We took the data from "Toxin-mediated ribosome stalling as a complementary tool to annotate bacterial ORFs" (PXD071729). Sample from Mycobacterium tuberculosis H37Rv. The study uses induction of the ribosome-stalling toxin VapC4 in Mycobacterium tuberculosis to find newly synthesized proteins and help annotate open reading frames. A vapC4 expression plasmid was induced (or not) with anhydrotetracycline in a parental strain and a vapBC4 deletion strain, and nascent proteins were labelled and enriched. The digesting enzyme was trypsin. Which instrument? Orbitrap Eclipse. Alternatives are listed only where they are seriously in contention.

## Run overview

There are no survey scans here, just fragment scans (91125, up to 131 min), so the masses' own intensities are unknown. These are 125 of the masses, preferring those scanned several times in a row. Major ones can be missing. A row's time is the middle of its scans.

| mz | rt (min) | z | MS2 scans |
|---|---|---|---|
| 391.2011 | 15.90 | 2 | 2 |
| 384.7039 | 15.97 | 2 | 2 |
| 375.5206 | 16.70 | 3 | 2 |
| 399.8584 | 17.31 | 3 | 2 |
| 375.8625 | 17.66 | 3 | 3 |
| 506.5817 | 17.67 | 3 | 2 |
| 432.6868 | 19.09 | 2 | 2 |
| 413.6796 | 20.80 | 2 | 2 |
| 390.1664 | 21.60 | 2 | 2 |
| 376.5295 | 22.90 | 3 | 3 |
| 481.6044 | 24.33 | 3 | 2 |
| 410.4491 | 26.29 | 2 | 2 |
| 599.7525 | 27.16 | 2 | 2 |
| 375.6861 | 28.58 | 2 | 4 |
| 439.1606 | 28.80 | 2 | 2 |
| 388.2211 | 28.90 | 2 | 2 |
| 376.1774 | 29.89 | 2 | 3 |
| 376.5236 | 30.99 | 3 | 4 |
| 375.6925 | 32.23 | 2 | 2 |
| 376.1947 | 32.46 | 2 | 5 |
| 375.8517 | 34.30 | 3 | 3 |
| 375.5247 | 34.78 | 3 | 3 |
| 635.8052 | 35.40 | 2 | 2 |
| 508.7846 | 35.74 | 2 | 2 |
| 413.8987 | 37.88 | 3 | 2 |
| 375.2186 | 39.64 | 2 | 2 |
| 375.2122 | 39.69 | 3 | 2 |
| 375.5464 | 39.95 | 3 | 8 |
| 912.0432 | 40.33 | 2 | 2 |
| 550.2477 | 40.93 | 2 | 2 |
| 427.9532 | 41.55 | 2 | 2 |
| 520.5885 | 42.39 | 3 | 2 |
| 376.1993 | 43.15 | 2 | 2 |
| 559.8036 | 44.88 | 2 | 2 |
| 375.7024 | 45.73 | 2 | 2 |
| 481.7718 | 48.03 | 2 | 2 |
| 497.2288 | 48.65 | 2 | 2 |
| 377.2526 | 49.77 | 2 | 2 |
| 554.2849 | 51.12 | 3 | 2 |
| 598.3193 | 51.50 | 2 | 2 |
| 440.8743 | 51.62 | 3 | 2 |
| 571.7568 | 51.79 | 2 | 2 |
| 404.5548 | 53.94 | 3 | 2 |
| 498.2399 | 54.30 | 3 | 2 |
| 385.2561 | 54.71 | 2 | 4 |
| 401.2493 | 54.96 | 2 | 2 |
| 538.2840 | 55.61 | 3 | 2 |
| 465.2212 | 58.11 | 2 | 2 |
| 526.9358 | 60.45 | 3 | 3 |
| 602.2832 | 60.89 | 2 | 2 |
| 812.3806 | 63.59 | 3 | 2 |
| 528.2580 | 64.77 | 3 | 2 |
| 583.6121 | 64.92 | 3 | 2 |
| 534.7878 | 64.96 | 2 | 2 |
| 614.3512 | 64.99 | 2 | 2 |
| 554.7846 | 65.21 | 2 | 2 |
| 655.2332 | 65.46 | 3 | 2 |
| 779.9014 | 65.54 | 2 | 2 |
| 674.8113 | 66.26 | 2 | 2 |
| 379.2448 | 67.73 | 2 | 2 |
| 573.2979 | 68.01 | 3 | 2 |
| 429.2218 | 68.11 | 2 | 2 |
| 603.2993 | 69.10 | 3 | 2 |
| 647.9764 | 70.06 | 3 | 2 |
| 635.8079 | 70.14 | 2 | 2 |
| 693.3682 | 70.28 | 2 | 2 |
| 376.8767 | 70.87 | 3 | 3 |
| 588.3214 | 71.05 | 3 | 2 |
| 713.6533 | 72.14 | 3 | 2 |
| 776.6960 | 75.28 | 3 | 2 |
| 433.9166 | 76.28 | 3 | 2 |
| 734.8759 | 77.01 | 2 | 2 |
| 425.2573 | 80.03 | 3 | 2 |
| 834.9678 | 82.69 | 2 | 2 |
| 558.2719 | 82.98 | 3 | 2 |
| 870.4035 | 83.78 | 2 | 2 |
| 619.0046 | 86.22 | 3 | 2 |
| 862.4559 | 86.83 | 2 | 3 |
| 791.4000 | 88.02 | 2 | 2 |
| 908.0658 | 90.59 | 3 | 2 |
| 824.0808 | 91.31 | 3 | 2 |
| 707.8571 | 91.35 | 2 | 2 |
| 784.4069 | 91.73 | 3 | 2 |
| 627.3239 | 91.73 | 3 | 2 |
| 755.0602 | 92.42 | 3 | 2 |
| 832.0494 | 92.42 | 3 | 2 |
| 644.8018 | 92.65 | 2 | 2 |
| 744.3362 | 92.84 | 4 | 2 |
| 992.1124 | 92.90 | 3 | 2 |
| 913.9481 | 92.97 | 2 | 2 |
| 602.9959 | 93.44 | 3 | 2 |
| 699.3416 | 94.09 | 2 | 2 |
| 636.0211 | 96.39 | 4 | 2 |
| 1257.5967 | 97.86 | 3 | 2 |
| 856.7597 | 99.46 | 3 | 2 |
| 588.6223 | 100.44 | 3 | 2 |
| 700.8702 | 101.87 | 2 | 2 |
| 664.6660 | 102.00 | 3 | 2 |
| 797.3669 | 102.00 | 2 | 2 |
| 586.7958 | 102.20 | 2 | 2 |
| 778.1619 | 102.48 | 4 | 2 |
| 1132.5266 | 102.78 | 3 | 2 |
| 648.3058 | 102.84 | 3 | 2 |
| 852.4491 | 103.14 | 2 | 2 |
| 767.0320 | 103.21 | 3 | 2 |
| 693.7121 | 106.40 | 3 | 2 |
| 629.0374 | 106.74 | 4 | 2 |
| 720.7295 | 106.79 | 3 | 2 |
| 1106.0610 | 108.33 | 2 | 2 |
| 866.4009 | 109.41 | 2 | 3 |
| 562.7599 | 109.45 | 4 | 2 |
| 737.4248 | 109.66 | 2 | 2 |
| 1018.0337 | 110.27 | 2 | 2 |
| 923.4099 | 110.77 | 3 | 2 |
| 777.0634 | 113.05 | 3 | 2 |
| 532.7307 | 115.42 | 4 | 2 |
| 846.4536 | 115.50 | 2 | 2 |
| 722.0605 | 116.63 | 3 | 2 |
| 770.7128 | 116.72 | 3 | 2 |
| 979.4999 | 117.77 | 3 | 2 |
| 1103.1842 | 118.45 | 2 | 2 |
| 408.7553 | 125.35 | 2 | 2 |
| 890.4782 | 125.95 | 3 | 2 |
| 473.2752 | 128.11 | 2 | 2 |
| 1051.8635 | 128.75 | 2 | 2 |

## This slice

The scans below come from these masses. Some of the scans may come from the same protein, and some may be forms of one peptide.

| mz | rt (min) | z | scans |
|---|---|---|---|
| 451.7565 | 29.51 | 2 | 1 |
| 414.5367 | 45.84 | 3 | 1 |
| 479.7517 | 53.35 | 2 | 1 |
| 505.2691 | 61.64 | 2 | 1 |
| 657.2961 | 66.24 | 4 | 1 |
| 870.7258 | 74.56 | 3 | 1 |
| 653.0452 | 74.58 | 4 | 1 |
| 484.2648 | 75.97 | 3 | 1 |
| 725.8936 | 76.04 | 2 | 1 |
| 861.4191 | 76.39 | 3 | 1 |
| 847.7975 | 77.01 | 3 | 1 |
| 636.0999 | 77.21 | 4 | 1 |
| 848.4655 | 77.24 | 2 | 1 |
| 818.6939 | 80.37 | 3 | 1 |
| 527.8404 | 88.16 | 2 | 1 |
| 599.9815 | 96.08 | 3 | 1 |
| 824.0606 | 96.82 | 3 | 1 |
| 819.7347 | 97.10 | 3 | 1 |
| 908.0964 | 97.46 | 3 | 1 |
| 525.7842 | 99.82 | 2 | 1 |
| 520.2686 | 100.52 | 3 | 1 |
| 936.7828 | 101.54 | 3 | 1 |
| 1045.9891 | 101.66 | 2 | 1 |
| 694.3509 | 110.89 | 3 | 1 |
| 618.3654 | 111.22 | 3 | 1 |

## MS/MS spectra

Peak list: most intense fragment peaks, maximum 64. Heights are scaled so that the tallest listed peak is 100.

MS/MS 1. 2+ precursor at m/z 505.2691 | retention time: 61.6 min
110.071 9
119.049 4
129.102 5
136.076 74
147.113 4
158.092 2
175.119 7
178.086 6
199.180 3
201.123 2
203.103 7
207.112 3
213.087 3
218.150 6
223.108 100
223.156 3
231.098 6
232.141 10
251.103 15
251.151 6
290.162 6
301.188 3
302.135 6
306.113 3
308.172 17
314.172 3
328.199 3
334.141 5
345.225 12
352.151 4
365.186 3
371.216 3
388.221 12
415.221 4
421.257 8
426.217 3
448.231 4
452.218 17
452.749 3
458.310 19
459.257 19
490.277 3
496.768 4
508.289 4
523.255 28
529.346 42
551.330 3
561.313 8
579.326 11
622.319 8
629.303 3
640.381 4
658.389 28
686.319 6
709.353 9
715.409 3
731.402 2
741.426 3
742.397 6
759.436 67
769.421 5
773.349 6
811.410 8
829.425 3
Interpreted peaks: 175.119 [y1 +R] | 232.141 [y2 +G] | 345.225 [y3 +I] | 458.310 [y4 +L] | 529.346 [y5 +A] | 658.389 [y6 +E] | 759.436 [y7 +T] | 251.103 [b2 +SY] | 352.151 [b3 +T] | 158.092 [y1-17] | 328.199 [y3-17] | 640.381 [y6-18] | 741.426 [y7-18] | 371.216 [y7-18^2+] | 452.749 [y8-18^2+] | 334.141 [b3-18] | 223.108 [a2] | 203.103 [TE-28 internal] | 213.087 [TE-18 internal] | 231.098 [TE internal] | 302.135 [TEA internal] | 314.172 [EAL internal] | 415.221 [TEAL internal] | 136.076 [Y immonium]
Ranked matches:
* SYTEALIGR, 0.99
From: Multifunctional 2-oxoglutarate metabolism enzyme (kgd, P9WIS5)
Probably co-isolated: GIHISAYSYASM(+15.99)AK, 3+, precursor 505.58. Ions: 147.113 [y1] | 218.150 [y2] | 308.172 [b3] | 365.186 [y3] | 421.257 [b4] | 452.218 [y4] | 508.289 [b5] | 523.255 [y5] | 579.326 [b6] | 686.319 [y6] | 773.349 [y7] | 829.425 [b8]

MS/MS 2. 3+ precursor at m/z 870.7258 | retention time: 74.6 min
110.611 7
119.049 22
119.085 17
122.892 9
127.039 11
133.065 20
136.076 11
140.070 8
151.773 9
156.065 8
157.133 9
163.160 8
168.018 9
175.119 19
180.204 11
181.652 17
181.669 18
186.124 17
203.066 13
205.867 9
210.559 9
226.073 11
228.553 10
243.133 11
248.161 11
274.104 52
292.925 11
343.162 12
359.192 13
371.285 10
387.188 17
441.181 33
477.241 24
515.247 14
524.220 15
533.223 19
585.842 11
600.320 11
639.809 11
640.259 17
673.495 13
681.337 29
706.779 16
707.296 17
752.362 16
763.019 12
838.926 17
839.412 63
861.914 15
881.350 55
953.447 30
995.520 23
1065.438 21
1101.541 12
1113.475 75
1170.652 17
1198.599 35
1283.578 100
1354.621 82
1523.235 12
Interpreted peaks: 248.161 [y2 +TK] | 839.412 [y7] | 1101.541 [y9 +YV] | 1198.599 [y10 +P] | 881.350 [b8] | 441.181 [b8^2+] | 1065.438 [b10 +PS] | 533.223 [b10^2+] | 524.220 [b10-18^2+] | 640.259 [b12-18^2+] | 136.076 [Y immonium]
Ranked matches:
* RGHNEGDDPSMTNPYVYDVVDTK selected as M+1, 0.85
* none of these, 0.15
From: Multifunctional 2-oxoglutarate metabolism enzyme (kgd, P9WIS5)

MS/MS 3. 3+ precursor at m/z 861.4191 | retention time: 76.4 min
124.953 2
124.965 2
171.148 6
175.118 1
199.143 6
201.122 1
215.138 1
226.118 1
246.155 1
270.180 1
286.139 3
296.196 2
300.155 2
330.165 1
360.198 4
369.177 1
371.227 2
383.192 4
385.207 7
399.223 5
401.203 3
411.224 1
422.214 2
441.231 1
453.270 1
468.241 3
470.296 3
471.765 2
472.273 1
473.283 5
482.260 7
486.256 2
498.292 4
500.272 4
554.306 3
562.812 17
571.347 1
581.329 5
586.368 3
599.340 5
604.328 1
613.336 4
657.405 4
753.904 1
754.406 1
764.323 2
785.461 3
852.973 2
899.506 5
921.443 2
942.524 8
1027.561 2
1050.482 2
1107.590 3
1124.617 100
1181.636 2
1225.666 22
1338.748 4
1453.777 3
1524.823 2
Interpreted peaks: 604.328 [y6] | 942.524 [y10] | 471.765 [y10^2+] | 422.214 [b4] | 921.443 [b9] | 1050.482 [b10 +E] | 764.323 [b14^2+]
Ranked matches:
* HGVQPSESVESDQM(+15.99)IPAGLATAVDK, 0.90
From: Multifunctional 2-oxoglutarate metabolism enzyme (kgd, P9WIS5)
Probably co-isolated: VVADLTPQNQALLNAR, 2+, precursor 861.98. Ions: 175.118 [y1] | 199.143 [b2] | 246.155 [y2] | 270.180 [b3] | 360.198 [y3] | 385.207 [b4] | 473.283 [y4] | 498.292 [b5] | 586.368 [y5] | 599.340 [b6] | 657.405 [y6] | 785.461 [y7] | 899.506 [y8] | 1027.561 [y9] | 1124.617 [y10] | 1225.666 [y11] | 1338.748 [y12] | 1453.777 [y13]

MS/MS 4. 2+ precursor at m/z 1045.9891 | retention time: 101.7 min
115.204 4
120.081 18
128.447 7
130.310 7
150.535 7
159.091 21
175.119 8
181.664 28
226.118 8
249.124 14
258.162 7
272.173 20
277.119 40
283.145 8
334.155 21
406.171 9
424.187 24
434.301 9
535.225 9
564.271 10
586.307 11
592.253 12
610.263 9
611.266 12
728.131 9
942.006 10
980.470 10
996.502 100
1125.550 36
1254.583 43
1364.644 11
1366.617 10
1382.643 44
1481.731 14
Interpreted peaks: 175.119 [y1 +R] | 272.173 [y2 +P] | 586.307 [y5 +GAW] | 996.502 [y9] | 1125.550 [y10 +E] | 1254.583 [y11 +E] | 1382.643 [y12 +Q] | 1481.731 [y13 +V] | 277.119 [b2 +EF] | 424.187 [b3 +F] | 610.263 [b4 +W] | 1364.644 [y12-18] | 406.171 [b3-18] | 592.253 [b4-18] | 249.124 [a2] | 334.155 [FW internal] | 120.081 [F immonium] | 159.091 [W immonium]
Ranked matches:
* EFFWVQEEPANQGAWPR, 0.99
From: Multifunctional 2-oxoglutarate metabolism enzyme (kgd, P9WIS5)

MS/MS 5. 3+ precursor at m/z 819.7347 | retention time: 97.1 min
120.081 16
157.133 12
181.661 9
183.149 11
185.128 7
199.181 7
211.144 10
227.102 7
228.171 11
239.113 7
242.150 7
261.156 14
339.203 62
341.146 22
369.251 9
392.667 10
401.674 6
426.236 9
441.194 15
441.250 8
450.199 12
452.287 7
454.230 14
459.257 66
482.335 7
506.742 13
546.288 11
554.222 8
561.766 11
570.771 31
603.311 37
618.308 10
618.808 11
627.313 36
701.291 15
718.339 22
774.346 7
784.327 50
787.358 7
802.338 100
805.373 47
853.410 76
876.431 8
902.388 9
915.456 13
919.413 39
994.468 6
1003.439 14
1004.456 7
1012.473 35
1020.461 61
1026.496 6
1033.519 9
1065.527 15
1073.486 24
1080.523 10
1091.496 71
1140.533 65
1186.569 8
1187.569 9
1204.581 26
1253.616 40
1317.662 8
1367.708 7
Interpreted peaks: 261.156 [y3 +GGK] | 459.257 [y5 +PT] | 546.288 [y6 +S] | 603.311 [y7 +G] | 718.339 [y8 +D] | 805.373 [y9 +S] | 919.413 [y10 +N] | 1020.461 [y11 +T] | 1091.496 [y12 +A] | 1204.581 [y13 +L] | 1317.662 [y14 +L] | 239.113 [b2 +HT] | 554.222 [b5 +GEE] | 701.291 [b6 +F] | 802.338 [b7 +T] | 401.674 [b7^2+] | 450.199 [b8^2+ +P] | 1012.473 [b9 +L] | 506.742 [b9^2+] | 1140.533 [b10 +Q] | 570.771 [b10^2+] | 1253.616 [b11 +L] | 627.313 [b11^2+] | 441.250 [y5-18] | 787.358 [y9-18] | 902.388 [y10-17] | 1003.439 [y11-17] | 1073.486 [y12-18] | 1186.569 [y13-18] | 784.327 [b7-18] | 392.667 [b7-18^2+] | 441.194 [b8-18^2+] | 994.468 [b9-18] | 561.766 [b10-18^2+] | 618.308 [b11-18^2+] | 774.346 [a7] | 157.133 [LA-28 internal] | 183.149 [PL-28 internal] | 185.128 [LA internal] | 211.144 [PL internal] | 242.150 [LQ internal] | 339.203 [PLQ internal] | 452.287 [PLQL internal] | 120.081 [F immonium] | 618.808 [b11-18^2+ iso1] | 1187.569 [y13-18 iso1]
Ranked matches:
* HTGEEFTPLQLLATNSDGSPTGGK, 0.99
From: Multifunctional 2-oxoglutarate metabolism enzyme (kgd, P9WIS5)

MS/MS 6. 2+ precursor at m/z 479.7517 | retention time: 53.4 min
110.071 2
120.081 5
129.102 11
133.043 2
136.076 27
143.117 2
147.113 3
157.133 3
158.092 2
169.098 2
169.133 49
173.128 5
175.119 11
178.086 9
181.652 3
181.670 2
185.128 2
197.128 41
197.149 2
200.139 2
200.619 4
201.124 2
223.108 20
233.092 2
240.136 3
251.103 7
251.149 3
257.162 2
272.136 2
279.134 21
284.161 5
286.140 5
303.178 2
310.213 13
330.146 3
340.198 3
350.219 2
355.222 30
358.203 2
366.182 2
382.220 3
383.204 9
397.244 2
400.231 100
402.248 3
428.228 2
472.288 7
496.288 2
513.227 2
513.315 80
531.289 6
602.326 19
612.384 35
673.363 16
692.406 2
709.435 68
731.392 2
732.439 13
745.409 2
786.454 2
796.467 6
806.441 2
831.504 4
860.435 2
Interpreted peaks: 175.119 [y1 +R] | 402.248 [y3 +LN] | 531.289 [y4 +E] | 602.326 [y5 +A] | 673.363 [y6 +A] | 786.454 [y7 +L] | 286.140 [b3 +GDL] | 158.092 [y1-17] | 272.136 [y2-17]
Ranked matches:
* GDLAAELNR, 0.90
From: Protein Rv3254 (Rv3254, O05897)
Probably co-isolated: YSPVLPAGR, 2+, precursor 480.27. Ions: 251.103 [b2] | 303.178 [y3] | 400.231 [y4] | 513.315 [y5] | 612.384 [y6] | 709.435 [y7] | 796.467 [y8]

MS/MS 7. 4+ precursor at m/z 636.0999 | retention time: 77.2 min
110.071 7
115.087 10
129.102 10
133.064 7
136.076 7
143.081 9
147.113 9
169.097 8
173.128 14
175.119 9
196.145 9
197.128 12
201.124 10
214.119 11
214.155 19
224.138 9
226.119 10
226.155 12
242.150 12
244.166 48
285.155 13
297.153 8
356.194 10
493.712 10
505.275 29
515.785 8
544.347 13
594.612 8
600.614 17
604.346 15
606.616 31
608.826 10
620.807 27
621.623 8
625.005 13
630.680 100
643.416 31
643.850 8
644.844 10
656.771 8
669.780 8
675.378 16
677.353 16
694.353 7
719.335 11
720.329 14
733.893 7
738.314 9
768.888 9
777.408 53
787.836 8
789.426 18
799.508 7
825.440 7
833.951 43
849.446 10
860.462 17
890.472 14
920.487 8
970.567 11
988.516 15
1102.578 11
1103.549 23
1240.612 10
Interpreted peaks: 147.113 [y1 +K] | 544.347 [y6] | 643.416 [y7 +V] | 799.508 [y9 +GV] | 970.567 [y11 +GN] | 630.680 [y21^3+] | 143.081 [b2 +AA] | 214.119 [b3 +A] | 285.155 [b4 +A] | 356.194 [b5 +A] | 129.102 [y1-18] | 201.124 [y2-17] | 777.408 [b18-18^2+] | 115.087 [a2]
Ranked matches:
* AAAAAPQAPPKPADTAAAGNGVVAALAAK, 0.90
From: Multifunctional 2-oxoglutarate metabolism enzyme (kgd, P9WIS5)
Probably co-isolated: QLISLIHDQANAVQTTR, 3+, precursor 636.68. Ions: 175.119 [y1] | 242.150 [b2] | 505.275 [y4] | 604.346 [y5] | 675.378 [y6] | 789.426 [y7] | 860.462 [y8] | 988.516 [y9] | 1103.549 [y10] | 1240.612 [y11]

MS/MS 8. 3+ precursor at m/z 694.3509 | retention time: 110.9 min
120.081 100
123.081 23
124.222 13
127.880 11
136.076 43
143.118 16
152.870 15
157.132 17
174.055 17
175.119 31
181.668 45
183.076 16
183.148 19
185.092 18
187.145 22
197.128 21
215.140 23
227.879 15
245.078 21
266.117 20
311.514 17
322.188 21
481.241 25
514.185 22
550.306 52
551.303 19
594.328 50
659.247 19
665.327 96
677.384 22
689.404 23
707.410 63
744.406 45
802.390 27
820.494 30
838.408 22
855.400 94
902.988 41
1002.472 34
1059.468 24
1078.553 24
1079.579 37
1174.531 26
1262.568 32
Interpreted peaks: 175.119 [y1 +R] | 322.188 [y2 +F] | 550.306 [y4 +EV] | 665.327 [y5 +D] | 855.400 [y6 +W(+3.99)] | 1002.472 [y7 +F] | 1174.531 [y9 +DG] | 215.140 [b2 +TI] | 481.241 [b4 +HE] | 594.328 [b5 +L] | 707.410 [b6 +L] | 820.494 [b7 +L] | 1079.579 [b10 +SDG] | 197.128 [b2-18] | 689.404 [b6-18] | 187.145 [a2] | 245.078 [DE internal] | 120.081 [F immonium]
Ranked matches:
* TIHELLLSDGFW(+3.99)DEVFR, 0.90
From: Multifunctional 2-oxoglutarate metabolism enzyme (kgd, P9WIS5)

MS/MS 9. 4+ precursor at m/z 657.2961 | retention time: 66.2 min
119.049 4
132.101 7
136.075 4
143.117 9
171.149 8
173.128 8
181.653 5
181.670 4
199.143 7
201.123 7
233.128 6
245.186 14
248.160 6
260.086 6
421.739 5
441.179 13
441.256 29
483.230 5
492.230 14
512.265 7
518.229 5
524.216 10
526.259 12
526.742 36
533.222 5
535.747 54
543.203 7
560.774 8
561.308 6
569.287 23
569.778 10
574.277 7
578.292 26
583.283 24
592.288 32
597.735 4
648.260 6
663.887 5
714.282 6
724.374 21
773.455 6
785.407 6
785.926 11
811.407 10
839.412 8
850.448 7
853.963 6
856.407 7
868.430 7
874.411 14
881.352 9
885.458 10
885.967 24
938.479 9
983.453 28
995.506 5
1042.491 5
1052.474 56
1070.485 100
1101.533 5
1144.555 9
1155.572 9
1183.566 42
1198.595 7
Interpreted peaks: 248.160 [y2 +TK] | 839.412 [y7] | 938.479 [y8 +V] | 1101.533 [y9 +Y] | 1198.595 [y10 +P] | 881.352 [b8] | 441.179 [b8^2+] | 533.222 [b10^2+ +PS] | 714.282 [b13^2+ +M(+15.99)TN] | 524.216 [b10-18^2+] | 597.735 [b11-18^2+] | 648.260 [b12-18^2+] | 136.075 [Y immonium]
Ranked matches:
* RGHNEGDDPSM(+15.99)TNPYVYDVVDTK selected as M+1, 0.85
* none of these, 0.15
From: Multifunctional 2-oxoglutarate metabolism enzyme (kgd, P9WIS5)

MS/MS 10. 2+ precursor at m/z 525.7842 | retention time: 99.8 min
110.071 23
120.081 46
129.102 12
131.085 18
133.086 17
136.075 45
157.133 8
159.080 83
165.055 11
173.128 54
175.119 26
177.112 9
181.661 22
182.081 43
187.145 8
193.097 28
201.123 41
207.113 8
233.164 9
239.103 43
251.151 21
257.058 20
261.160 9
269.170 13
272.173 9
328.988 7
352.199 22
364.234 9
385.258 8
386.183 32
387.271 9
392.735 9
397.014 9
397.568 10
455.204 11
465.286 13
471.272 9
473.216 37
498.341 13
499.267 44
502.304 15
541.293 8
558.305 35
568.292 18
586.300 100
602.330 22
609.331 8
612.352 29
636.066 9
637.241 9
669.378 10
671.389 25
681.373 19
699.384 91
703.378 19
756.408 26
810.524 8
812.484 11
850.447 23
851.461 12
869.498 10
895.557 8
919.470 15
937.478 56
Interpreted peaks: 182.081 [y1 +Y] | 239.103 [y2 +G] | 602.330 [y5 +HLL] | 703.378 [y6 +T] | 850.447 [y7 +F] | 937.478 [y8 +S] | 201.123 [b2 +IS] | 586.300 [b5 +FTH] | 699.384 [b6 +L] | 919.470 [y8-18] | 568.292 [b5-18] | 681.373 [b6-18] | 173.128 [a2] | 558.305 [a5] | 671.389 [a6] | 251.151 [HL internal] | 352.199 [THL internal] | 364.234 [HLL internal] | 386.183 [FTH internal] | 465.286 [THLL internal] | 473.216 [SFTH internal] | 499.267 [FTHL internal] | 110.071 [H immonium] | 120.081 [F immonium] | 136.075 [Y immonium]
Ranked matches:
* ISFTHLLGY, 0.99
From: Multifunctional 2-oxoglutarate metabolism enzyme (kgd, P9WIS5)

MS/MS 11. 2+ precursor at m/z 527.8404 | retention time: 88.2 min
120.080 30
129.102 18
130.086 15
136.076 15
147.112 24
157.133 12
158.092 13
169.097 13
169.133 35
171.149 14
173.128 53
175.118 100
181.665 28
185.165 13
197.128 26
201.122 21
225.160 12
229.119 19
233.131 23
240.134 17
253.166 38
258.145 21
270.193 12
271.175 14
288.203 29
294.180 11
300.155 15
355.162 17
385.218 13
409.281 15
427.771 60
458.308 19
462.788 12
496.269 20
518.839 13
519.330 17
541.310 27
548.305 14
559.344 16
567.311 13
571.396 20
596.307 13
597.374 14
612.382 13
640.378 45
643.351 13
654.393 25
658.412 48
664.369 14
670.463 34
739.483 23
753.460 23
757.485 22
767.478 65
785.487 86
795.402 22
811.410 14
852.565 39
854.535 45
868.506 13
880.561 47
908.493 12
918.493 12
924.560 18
Interpreted peaks: 175.118 [y1 +R] | 288.203 [y2 +L] | 458.308 [y4 +GL] | 571.396 [y5 +L] | 670.463 [y6 +V] | 785.487 [y7 +D] | 270.193 [b2 +LR] | 385.218 [b3 +D] | 597.374 [b5 +VL] | 654.393 [b6 +G] | 767.478 [b7 +L] | 880.561 [b8 +L] | 158.092 [y1-17] | 271.175 [y2-17] | 924.560 [y8-17] | 462.788 [y8-17^2+] | 253.166 [b2-17] | 739.483 [a7] | 852.565 [a8] | 518.839 [prec-18^2+] | 519.330 [prec-17^2+]
Ranked matches:
* LRDVLGLLR, 0.99
From: Multifunctional 2-oxoglutarate metabolism enzyme (kgd, P9WIS5)
Probably co-isolated: SLPVVLIADK, 2+, precursor 527.83. Ions: 147.112 [y1] | 201.122 [b2] | 559.344 [y5] | 658.412 [y6] | 757.485 [y7] | 854.535 [y8]

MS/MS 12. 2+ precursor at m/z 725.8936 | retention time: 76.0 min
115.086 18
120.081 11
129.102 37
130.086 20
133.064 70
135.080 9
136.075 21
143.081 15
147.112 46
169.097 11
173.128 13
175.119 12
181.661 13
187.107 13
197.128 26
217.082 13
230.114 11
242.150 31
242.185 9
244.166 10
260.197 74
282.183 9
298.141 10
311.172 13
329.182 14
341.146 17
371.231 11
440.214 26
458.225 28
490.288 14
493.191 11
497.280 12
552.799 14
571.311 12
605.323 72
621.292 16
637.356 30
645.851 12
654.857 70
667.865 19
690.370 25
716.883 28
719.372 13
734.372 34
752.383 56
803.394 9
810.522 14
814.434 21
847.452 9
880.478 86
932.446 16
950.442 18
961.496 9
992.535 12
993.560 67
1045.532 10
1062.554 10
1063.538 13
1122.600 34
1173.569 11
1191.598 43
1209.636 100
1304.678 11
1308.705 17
Interpreted peaks: 147.112 [y1 +K] | 260.197 [y2 +I] | 490.288 [y4 +TE] | 637.356 [y5 +F] | 752.383 [y6 +D] | 880.478 [y7 +K] | 993.560 [y8 +I] | 497.280 [y8^2+] | 1122.600 [y9 +E] | 1209.636 [y10 +S] | 605.323 [y10^2+] | 1308.705 [y11 +V] | 654.857 [y11^2+] | 690.370 [y12^2+ +A] | 143.081 [b2 +AA] | 242.150 [b3 +V] | 329.182 [b4 +S] | 458.225 [b5 +E] | 571.311 [b6 +I] | 814.434 [b8 +KD] | 961.496 [b9 +F] | 1062.554 [b10 +T] | 1191.598 [b11 +E] | 1304.678 [b12 +I] | 129.102 [y1-18] | 130.086 [y1-17] | 242.185 [y2-18] | 371.231 [y3-18] | 734.372 [y6-18] | 552.799 [y9-18^2+] | 645.851 [y11-18^2+] | 311.172 [b4-18] | 440.214 [b5-18] | 1045.532 [b10-17] | 1173.569 [b11-18] | 115.086 [a2] | 716.883 [prec-18^2+] | 169.097 [VS-18 internal] | 187.107 [VS internal] | 217.082 [SE internal] | 493.191 [DFTE internal] | 120.081 [F immonium]
Ranked matches:
* AAVSEIKDFTEIK, 0.99
From: Multifunctional 2-oxoglutarate metabolism enzyme (kgd, P9WIS5)

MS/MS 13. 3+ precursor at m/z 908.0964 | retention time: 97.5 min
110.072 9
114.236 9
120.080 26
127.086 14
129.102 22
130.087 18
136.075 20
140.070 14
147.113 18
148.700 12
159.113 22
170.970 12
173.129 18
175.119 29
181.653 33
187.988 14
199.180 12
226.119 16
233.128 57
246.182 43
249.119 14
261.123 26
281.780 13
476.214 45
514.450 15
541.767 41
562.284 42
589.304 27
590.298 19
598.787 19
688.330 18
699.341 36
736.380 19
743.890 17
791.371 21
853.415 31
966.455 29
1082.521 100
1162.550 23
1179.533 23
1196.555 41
Interpreted peaks: 147.113 [y1 +K] | 246.182 [y2 +V] | 562.284 [y6] | 699.341 [y7 +H] | 1082.521 [y11] | 541.767 [y11^2+] | 1196.555 [y12 +N] | 598.787 [y12^2+] | 261.123 [b2 +PY] | 476.214 [b4 +SQ] | 589.304 [b5 +I] | 966.455 [b8 +FTE] | 129.102 [y1-18] | 130.087 [y1-17] | 1179.533 [y12-17] | 233.128 [a2] | 110.072 [H immonium] | 120.080 [F immonium] | 136.075 [Y immonium]
Ranked matches:
* PYSQIFTEFEGNLNPSQAHGSGDVK, 0.90
From: Multifunctional 2-oxoglutarate metabolism enzyme (kgd, P9WIS5)

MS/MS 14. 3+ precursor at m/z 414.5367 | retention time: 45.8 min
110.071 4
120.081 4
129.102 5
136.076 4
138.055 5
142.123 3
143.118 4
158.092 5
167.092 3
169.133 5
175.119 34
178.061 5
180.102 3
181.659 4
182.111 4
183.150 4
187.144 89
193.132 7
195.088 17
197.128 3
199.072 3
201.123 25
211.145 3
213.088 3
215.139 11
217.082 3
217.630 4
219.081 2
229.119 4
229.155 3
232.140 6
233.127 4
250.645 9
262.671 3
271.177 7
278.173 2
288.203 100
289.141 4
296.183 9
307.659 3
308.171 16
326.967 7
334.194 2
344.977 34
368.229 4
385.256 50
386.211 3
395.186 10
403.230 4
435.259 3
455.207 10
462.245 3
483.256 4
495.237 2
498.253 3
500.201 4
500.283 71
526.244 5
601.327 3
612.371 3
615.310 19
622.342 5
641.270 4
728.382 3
Interpreted peaks: 175.119 [y1 +R] | 288.203 [y2 +L] | 385.256 [y3 +P] | 193.132 [y3^2+] | 500.283 [y4 +D] | 250.645 [y4^2+] | 601.327 [y5 +T] | 195.088 [b2 +GH] | 308.171 [b3 +L] | 455.207 [b4 +M(+15.99)] | 526.244 [b5 +A] | 641.270 [b6 +D] | 158.092 [y1-17] | 271.177 [y2-17] | 368.229 [y3-17] | 483.256 [y4-17] | 462.245 [b5-64] | 167.092 [a2] | 498.253 [a5] | 183.150 [PL-28 internal] | 199.072 [DT-18 internal] | 211.145 [PL internal] | 213.088 [DP internal] | 217.082 [DT internal] | 219.081 [M(+15.99)A internal] | 110.071 [H immonium]
Ranked matches:
* GHLM(+15.99)ADTDPLR, 0.99
From: Multifunctional 2-oxoglutarate metabolism enzyme (kgd, P9WIS5)

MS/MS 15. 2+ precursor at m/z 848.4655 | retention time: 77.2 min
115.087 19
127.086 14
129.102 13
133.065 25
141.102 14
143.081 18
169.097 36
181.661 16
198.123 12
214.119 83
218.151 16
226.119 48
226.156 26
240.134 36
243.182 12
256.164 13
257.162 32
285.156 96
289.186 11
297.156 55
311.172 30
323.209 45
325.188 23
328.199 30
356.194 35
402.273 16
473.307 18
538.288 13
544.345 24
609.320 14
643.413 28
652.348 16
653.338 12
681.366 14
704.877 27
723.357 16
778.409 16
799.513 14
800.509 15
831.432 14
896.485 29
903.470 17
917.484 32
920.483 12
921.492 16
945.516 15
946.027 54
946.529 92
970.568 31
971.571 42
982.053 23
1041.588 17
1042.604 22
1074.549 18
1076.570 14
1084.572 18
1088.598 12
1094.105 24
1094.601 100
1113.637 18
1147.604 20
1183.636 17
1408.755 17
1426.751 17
Compared with scan 7, the neutral mass is about 845.45 Da lighter. The peaks in common include that scan's y6, y7, y9 and y11.
Interpreted peaks: 218.151 [y2 +AK] | 289.186 [y3 +A] | 402.273 [y4 +L] | 473.307 [y5 +A] | 544.345 [y6 +A] | 643.413 [y7 +V] | 799.513 [y9 +GV] | 970.568 [y11 +GN] | 226.156 [b2 +KP] | 129.102 [y1-18]
Ranked matches:
* KPADTAAAGNGVVAALAAK, 0.90
From: Multifunctional 2-oxoglutarate metabolism enzyme (kgd, P9WIS5)

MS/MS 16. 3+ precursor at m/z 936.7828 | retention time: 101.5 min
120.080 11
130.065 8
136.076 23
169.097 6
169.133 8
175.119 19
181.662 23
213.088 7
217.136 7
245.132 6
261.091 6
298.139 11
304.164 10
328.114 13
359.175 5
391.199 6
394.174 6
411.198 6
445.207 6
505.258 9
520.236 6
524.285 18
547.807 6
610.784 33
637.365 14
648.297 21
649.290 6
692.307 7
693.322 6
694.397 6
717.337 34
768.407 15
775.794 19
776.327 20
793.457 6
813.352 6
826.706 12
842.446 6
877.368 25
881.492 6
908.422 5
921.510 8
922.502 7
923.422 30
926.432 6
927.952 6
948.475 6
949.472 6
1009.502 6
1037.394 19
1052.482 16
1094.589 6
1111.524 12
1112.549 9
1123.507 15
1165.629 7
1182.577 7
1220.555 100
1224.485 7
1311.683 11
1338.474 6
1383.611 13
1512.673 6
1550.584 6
Interpreted peaks: 175.119 [y1 +R] | 304.164 [y2 +E] | 520.236 [y4 +SE] | 648.297 [y6 +GA] | 923.422 [y8 +FQ] | 1052.482 [y9 +E] | 1123.507 [y10 +A] | 1220.555 [y11 +P] | 610.784 [y11^2+] | 1383.611 [y12 +Y] | 692.307 [y12^2+] | 1512.673 [y13 +E] | 245.132 [b2 +LM] | 768.407 [b8] | 881.492 [b9 +I] | 1094.589 [b12 +GVG] | 1165.629 [b13 +A] | 813.352 [y14-18^2+] | 877.368 [y16-18^2+] | 217.136 [a2] | 169.097 [PA internal] | 261.091 [ME internal] | 298.139 [PAE internal] | 359.175 [VGAM internal] | 411.198 [PGQGA internal] | 445.207 [PAEF internal] | 524.285 [PGQGAI internal] | 120.080 [F immonium] | 136.076 [Y immonium]
Ranked matches:
* LMPGQGAIIGVGAMEYPAEFQGASEER, 0.99
From: Multifunctional 2-oxoglutarate metabolism enzyme (kgd, P9WIS5)

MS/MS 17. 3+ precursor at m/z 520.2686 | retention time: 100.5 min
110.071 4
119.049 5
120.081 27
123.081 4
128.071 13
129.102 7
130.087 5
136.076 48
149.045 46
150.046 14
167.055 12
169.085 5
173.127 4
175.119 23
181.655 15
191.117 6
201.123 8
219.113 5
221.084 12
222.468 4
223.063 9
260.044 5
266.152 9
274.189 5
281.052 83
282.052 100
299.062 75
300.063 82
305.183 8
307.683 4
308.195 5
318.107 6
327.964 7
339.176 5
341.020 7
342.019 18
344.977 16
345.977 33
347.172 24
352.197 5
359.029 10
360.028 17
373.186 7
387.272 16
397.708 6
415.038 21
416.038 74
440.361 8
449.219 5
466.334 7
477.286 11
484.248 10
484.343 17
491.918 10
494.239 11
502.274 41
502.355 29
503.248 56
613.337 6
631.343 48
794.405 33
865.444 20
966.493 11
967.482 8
Interpreted peaks: 175.119 [y1 +R] | 274.189 [y2 +V] | 387.272 [y3 +I] | 631.343 [y5 +ED] | 794.405 [y6 +Y] | 397.708 [y6^2+] | 865.444 [y7 +A] | 966.493 [y8 +T] | 219.113 [b2 +FA] | 347.172 [b3 +Q] | 494.239 [b4 +F] | 613.337 [y5-18] | 191.117 [a2] | 120.081 [F immonium] | 136.076 [Y immonium]
Ranked matches:
* FAQFVTAYEDIVR, 0.99
From: Multifunctional 2-oxoglutarate metabolism enzyme (kgd, P9WIS5)

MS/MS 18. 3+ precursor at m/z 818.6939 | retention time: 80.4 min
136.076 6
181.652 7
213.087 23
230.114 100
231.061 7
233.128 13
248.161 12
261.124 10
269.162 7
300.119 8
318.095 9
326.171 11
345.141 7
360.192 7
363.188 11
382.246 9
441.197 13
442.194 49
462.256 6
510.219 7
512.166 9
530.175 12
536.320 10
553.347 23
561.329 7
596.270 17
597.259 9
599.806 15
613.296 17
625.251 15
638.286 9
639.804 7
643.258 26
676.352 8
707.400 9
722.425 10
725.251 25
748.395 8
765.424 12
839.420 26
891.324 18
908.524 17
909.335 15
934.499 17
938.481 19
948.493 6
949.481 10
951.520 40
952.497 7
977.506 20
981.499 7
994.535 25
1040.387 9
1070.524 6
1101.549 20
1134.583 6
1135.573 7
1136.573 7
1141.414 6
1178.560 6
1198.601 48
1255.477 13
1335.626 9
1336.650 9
Interpreted peaks: 248.161 [y2 +TK] | 363.188 [y3 +D] | 462.256 [y4 +V] | 561.329 [y5 +V] | 676.352 [y6 +D] | 839.420 [y7 +Y] | 938.481 [y8 +V] | 1101.549 [y9 +Y] | 1198.601 [y10 +P] | 599.806 [y10^2+] | 725.251 [b7] | 909.335 [b9 +PS] | 1040.387 [b10 +M] | 1141.414 [b11 +T] | 1255.477 [b12 +N] | 891.324 [b9-18] | 300.119 [DPS internal] | 360.192 [PYV internal] | 638.286 [PYVYD internal] | 136.076 [Y immonium]
Ranked matches:
* GHNEGDDPSMTNPYVYDVVDTK selected as M+1, 0.99
From: Multifunctional 2-oxoglutarate metabolism enzyme (kgd, P9WIS5)

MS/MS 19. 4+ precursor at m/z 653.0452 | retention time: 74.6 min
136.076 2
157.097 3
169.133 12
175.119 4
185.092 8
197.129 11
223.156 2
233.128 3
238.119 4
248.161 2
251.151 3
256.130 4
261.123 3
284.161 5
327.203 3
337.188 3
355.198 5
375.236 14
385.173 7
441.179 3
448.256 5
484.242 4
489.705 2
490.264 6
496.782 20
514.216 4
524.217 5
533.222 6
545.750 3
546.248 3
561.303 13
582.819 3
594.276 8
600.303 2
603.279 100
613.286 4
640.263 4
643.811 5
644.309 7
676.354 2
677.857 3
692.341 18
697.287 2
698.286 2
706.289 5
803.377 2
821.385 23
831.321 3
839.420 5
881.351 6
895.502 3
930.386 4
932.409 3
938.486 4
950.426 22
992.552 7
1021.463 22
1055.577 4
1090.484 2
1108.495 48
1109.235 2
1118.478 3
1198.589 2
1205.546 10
Interpreted peaks: 248.161 [y2 +TK] | 676.354 [y6] | 839.420 [y7 +Y] | 938.486 [y8 +V] | 594.276 [b5] | 881.351 [b8 +GDD] | 441.179 [b8^2+] | 489.705 [b9^2+ +P] | 533.222 [b10^2+ +S] | 706.289 [b13^2+ +MTN] | 524.217 [b10-18^2+] | 640.263 [b12-18^2+] | 697.287 [b13-18^2+] | 136.076 [Y immonium]
Ranked matches:
* RGHNEGDDPSMTNPYVYDVVDTK, 0.90
From: Multifunctional 2-oxoglutarate metabolism enzyme (kgd, P9WIS5)
Probably co-isolated: VPSAEEMADSLR, 2+, precursor 652.81. Ions: 175.119 [y1] | 197.129 [b2] | 284.161 [b3] | 355.198 [b4] | 375.236 [y3] | 484.242 [b5] | 490.264 [y4] | 561.303 [y5] | 613.286 [b6] | 692.341 [y6] | 821.385 [y7] | 930.386 [b9] | 950.426 [y8] | 1021.463 [y9] | 1108.495 [y10] | 1205.546 [y11]

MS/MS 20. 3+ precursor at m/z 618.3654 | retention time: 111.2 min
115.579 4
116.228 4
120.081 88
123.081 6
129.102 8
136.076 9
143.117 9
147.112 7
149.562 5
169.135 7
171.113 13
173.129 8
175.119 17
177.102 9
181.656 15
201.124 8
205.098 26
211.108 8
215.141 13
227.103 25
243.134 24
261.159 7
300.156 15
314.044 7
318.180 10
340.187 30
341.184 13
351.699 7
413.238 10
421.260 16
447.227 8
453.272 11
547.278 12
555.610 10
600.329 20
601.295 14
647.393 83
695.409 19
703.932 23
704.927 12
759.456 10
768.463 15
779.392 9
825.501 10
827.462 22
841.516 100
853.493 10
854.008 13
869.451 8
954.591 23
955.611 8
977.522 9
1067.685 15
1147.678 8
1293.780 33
Interpreted peaks: 147.112 [y1 +K] | 841.516 [y8] | 421.260 [y8^2+] | 954.591 [y9 +L] | 1067.685 [y10 +L] | 1293.780 [y12 +PE] | 647.393 [y12^2+] | 703.932 [y13^2+ +L] | 768.463 [y14^2+ +E] | 853.493 [y16^2+ +GL] | 205.098 [b2 +FG] | 318.180 [b3 +L] | 447.227 [b4 +E] | 129.102 [y1-18] | 695.409 [y13-17^2+] | 759.456 [y14-18^2+] | 177.102 [a2] | 143.117 [GL-28 internal] | 171.113 [GL internal] | 215.141 [LE-28 internal] | 227.103 [PE internal] | 243.134 [LE internal] | 300.156 [GLE internal] | 340.187 [ELP internal] | 341.184 [PDK internal] | 413.238 [GLEL internal] | 453.272 [LELP internal] | 120.081 [F immonium]
Ranked matches:
* FGLELPELLPDKLAGIK, 0.99
From: Multifunctional 2-oxoglutarate metabolism enzyme (kgd, P9WIS5)

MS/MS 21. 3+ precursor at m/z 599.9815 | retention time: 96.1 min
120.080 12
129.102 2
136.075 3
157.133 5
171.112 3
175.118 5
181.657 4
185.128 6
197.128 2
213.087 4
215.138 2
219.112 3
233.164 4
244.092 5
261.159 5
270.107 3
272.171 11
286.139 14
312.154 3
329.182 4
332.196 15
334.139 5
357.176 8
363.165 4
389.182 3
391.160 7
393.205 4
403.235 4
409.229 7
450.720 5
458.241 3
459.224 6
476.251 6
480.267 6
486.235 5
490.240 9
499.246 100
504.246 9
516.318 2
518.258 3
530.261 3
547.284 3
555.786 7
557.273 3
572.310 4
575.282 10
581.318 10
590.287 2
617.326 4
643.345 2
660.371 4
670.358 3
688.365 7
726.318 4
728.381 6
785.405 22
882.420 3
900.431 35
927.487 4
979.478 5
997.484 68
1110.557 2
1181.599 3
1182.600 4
Interpreted peaks: 175.118 [y1 +R] | 272.171 [y2 +P] | 409.229 [y3 +H] | 480.267 [y4 +A] | 581.318 [y5 +T] | 728.381 [y6 +F] | 785.405 [y7 +G] | 393.205 [y7^2+] | 900.431 [y8 +N(+0.98)] | 450.720 [y8^2+] | 997.484 [y9 +P] | 499.246 [y9^2+] | 1110.557 [y10 +L] | 555.786 [y10^2+] | 1181.599 [y11 +A] | 171.112 [b2 +IG] | 286.139 [b3 +D] | 357.176 [b4 +A] | 504.246 [b5 +F] | 617.326 [b6 +L] | 688.365 [b7 +A] | 882.420 [y8-18] | 979.478 [y9-18] | 490.240 [y9-18^2+] | 486.235 [b5-18] | 670.358 [b7-18] | 329.182 [a4] | 476.251 [a5] | 660.371 [a7] | 157.133 [LA-28 internal] | 185.128 [LA internal] | 213.087 [PN(+0.98) internal] | 219.112 [AF internal] | 233.164 [FL-28 internal] | 244.092 [GDA internal] | 261.159 [FL internal] | 270.107 [PN(+0.98)G internal] | 332.196 [AFL internal] | 334.139 [DAF internal] | 391.160 [GDAF internal] | 403.235 [AFLA internal] | 120.080 [F immonium] | 1182.600 [y11 iso1]
Ranked matches:
* IGDAFLALPN(+0.98)GFTAHPR, 0.99
From: Multifunctional 2-oxoglutarate metabolism enzyme (kgd, P9WIS5)

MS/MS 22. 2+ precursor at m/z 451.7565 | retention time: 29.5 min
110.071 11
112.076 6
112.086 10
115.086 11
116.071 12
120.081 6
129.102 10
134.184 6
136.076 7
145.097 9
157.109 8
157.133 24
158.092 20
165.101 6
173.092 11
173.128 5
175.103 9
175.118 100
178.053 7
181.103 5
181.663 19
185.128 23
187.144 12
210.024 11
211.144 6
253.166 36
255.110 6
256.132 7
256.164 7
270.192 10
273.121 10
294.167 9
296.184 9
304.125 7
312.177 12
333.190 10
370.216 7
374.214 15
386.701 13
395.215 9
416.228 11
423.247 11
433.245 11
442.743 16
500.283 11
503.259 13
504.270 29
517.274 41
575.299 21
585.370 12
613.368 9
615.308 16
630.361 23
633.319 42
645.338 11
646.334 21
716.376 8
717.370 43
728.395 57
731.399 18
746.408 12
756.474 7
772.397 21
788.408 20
Interpreted peaks: 175.118 [y1 +R] | 504.270 [y4 +TLD] | 633.319 [y5 +E] | 395.215 [y6^2+ +R] | 270.192 [b2 +LR] | 500.283 [b4 +ET] | 613.368 [b5 +L] | 728.395 [b6 +D] | 157.109 [y1-18] | 158.092 [y1-17] | 273.121 [y2-17] | 615.308 [y5-18] | 772.397 [y6-17] | 386.701 [y6-17^2+] | 253.166 [b2-17] | 585.370 [a5] | 112.086 [R-17 immonium]
Ranked matches:
* LRETLDR, 0.99
From: Multifunctional 2-oxoglutarate metabolism enzyme (kgd, P9WIS5)

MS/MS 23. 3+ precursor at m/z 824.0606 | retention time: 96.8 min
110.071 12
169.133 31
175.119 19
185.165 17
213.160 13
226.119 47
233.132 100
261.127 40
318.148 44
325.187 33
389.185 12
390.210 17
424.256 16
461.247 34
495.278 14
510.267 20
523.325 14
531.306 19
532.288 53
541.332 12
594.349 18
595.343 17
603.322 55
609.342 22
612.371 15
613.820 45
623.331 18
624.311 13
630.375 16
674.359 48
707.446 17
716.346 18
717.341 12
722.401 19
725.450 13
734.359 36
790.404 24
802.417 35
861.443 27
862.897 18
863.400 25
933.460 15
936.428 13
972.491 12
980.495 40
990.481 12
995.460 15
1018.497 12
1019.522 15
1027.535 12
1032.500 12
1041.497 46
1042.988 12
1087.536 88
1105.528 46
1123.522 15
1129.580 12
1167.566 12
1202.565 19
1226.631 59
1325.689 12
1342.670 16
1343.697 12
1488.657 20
Interpreted peaks: 175.119 [y1 +R] | 531.306 [y4 +WVA] | 630.375 [y5 +V] | 790.404 [y6 +C(+57.02)] | 861.443 [y7 +A] | 990.481 [y8 +E] | 1087.536 [y9 +P] | 1202.565 [y10 +D] | 1488.657 [y13 +NGD] | 862.897 [y15^2+ +HV] | 936.428 [y16^2+ +F] | 1041.497 [y18^2+ +PI] | 1105.528 [y20^2+ +GA] | 261.127 [b2 +M(+15.99)I] | 318.148 [b3 +G] | 389.185 [b4 +A] | 1032.500 [y18-18^2+] | 325.187 [b4-64] | 233.132 [a2] | 226.119 [GAP internal] | 110.071 [H immonium] | 863.400 [y15^2+ iso1]
Ranked matches:
* M(+15.99)IGAPIFHVNGDDPEAC(+57.02)VWVAR, 0.99
From: Multifunctional 2-oxoglutarate metabolism enzyme (kgd, P9WIS5)

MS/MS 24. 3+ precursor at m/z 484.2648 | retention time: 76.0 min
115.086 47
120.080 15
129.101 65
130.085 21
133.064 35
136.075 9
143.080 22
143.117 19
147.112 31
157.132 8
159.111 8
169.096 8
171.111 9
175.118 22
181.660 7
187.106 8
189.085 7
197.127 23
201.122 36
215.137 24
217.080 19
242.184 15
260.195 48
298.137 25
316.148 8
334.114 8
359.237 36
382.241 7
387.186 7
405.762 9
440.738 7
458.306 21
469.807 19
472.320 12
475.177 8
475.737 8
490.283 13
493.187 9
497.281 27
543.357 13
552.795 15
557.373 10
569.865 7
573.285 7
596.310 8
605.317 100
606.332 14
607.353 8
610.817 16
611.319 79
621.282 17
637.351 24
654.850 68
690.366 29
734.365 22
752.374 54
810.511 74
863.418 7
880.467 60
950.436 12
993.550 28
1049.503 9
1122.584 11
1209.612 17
The same neutral mass as scan 12, at another charge and at about the same time. Recurring here: scan 12's y6, y7, y8, y8^2+, y9, y10^2+, y11^2+ and y12^2+.
Interpreted peaks: 147.112 [y1 +K] | 260.195 [y2 +I] | 490.283 [y4 +TE] | 637.351 [y5 +F] | 752.374 [y6 +D] | 880.467 [y7 +K] | 440.738 [y7^2+] | 993.550 [y8 +I] | 497.281 [y8^2+] | 1122.584 [y9 +E] | 605.317 [y10^2+ +S] | 654.850 [y11^2+ +V] | 690.366 [y12^2+ +A] | 143.080 [b2 +AA] | 129.101 [y1-18] | 130.085 [y1-17] | 242.184 [y2-18] | 734.365 [y6-18] | 552.795 [y9-18^2+] | 596.310 [y10-18^2+] | 115.086 [a2] | 143.117 [AV-28 internal] | 159.111 [VS-28 internal] | 169.096 [VS-18 internal] | 171.111 [AV internal] | 187.106 [VS internal] | 189.085 [SE-28 internal] | 217.080 [SE internal] | 298.137 [VSE-18 internal] | 316.148 [VSE internal] | 387.186 [AVSE internal] | 493.187 [DFTE internal] | 120.080 [F immonium]
Ranked matches:
* AAVSEIKDFTEIK, 0.99
From: Multifunctional 2-oxoglutarate metabolism enzyme (kgd, P9WIS5)

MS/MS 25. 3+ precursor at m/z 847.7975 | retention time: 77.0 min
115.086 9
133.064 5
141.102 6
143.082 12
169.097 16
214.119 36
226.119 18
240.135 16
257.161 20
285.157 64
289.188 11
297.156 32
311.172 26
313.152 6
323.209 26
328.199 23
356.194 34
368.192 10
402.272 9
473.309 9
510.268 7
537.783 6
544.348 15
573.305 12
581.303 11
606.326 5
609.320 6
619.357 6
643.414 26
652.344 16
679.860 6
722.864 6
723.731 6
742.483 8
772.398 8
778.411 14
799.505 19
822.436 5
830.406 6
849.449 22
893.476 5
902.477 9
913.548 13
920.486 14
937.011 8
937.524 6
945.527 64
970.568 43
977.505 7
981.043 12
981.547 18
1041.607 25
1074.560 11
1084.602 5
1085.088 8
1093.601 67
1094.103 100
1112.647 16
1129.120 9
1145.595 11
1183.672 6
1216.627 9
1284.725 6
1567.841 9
The same neutral mass as scan 7, in a different charge state and at about the same time. Shared peaks include that scan's b2, b3, b4, b5, y6, y7, y9 and y11.
Interpreted peaks: 289.188 [y3 +AAK] | 402.272 [y4 +L] | 473.309 [y5 +A] | 544.348 [y6 +A] | 643.414 [y7 +V] | 742.483 [y8 +V] | 799.505 [y9 +G] | 913.548 [y10 +N] | 970.568 [y11 +G] | 1041.607 [y12 +A] | 1112.647 [y13 +A] | 1183.672 [y14 +A] | 1284.725 [y15 +T] | 1567.841 [y18 +PAD] | 945.527 [y21^2+ +PPK] | 981.043 [y22^2+ +A] | 1093.601 [y24^2+ +PQ] | 1129.120 [y25^2+ +A] | 143.082 [b2 +AA] | 214.119 [b3 +A] | 285.157 [b4 +A] | 356.194 [b5 +A] | 581.303 [b7 +PQ] | 652.344 [b8 +A] | 679.860 [b15^2+] | 937.011 [y21-17^2+] | 1084.602 [y24-18^2+] | 1085.088 [y24-17^2+] | 115.086 [a2] | 257.161 [a4] | 328.199 [a5] | 141.102 [AP-28 internal] | 169.097 [AP internal] | 226.119 [PQ internal] | 240.135 [AAP internal] | 297.156 [APQ internal] | 311.172 [AAAP internal] | 323.209 [PPK internal] | 368.192 [AAPQ internal] | 606.326 [PPKPAD internal] | 619.357 [PQAPPK internal] | 981.547 [y22^2+ iso1] | 1094.103 [y24^2+ iso1]
Ranked matches:
* AAAAAPQAPPKPADTAAAGNGVVAALAAK, 0.99
From: Multifunctional 2-oxoglutarate metabolism enzyme (kgd, P9WIS5)

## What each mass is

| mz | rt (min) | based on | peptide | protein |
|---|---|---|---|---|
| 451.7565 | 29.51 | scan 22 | LRETLDR | kgd |
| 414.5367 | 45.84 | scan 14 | GHLM(+15.99)ADTDPLR | kgd |
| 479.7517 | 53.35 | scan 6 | GDLAAELNR | Rv3254 |
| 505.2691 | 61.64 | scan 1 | SYTEALIGR | kgd |
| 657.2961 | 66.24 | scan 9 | RGHNEGDDPSM(+15.99)TNPYVYDVVDTK selected as M+1 | kgd |
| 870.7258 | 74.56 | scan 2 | RGHNEGDDPSMTNPYVYDVVDTK selected as M+1 | kgd |
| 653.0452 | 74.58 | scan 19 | RGHNEGDDPSMTNPYVYDVVDTK | kgd |
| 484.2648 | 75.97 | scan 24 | AAVSEIKDFTEIK | kgd |
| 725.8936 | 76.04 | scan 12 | AAVSEIKDFTEIK | kgd |
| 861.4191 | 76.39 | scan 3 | HGVQPSESVESDQM(+15.99)IPAGLATAVDK | kgd |
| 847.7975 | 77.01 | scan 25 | AAAAAPQAPPKPADTAAAGNGVVAALAAK | kgd |
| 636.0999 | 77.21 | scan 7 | AAAAAPQAPPKPADTAAAGNGVVAALAAK | kgd |
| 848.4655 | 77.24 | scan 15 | KPADTAAAGNGVVAALAAK | kgd |
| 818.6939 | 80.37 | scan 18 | GHNEGDDPSMTNPYVYDVVDTK selected as M+1 | kgd |
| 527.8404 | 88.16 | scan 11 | LRDVLGLLR | kgd |
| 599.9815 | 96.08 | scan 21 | IGDAFLALPN(+0.98)GFTAHPR | kgd |
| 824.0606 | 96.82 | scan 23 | M(+15.99)IGAPIFHVNGDDPEAC(+57.02)VWVAR | kgd |
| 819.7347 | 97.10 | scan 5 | HTGEEFTPLQLLATNSDGSPTGGK | kgd |
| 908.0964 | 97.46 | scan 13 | PYSQIFTEFEGNLNPSQAHGSGDVK | kgd |
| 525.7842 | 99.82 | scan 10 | ISFTHLLGY | kgd |
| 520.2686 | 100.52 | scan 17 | FAQFVTAYEDIVR | kgd |
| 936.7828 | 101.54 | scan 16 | LMPGQGAIIGVGAMEYPAEFQGASEER | kgd |
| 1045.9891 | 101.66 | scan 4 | EFFWVQEEPANQGAWPR | kgd |
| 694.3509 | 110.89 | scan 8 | TIHELLLSDGFW(+3.99)DEVFR | kgd |
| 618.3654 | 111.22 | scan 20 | FGLELPELLPDKLAGIK | kgd |

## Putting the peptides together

- Scans 1, 2, 3, 4, 5, 7, 8, 9, 10, 11, 12, 13, 14, 15, 16, 17, 18, 19, 20, 21, 22, 23, 24 and 25: 20 peptides of Multifunctional 2-oxoglutarate metabolism enzyme (kgd, P9WIS5). These scans cover residues 64-92, 157-165, 226-238, 272-298, 330-346, 383-393, 434-442, 555-579, 705-726, 749-771, 777-785, 817-841, 847-863, 923-946, 1081-1093, 1155-1161 and 1167-1200 of its 1231 residues.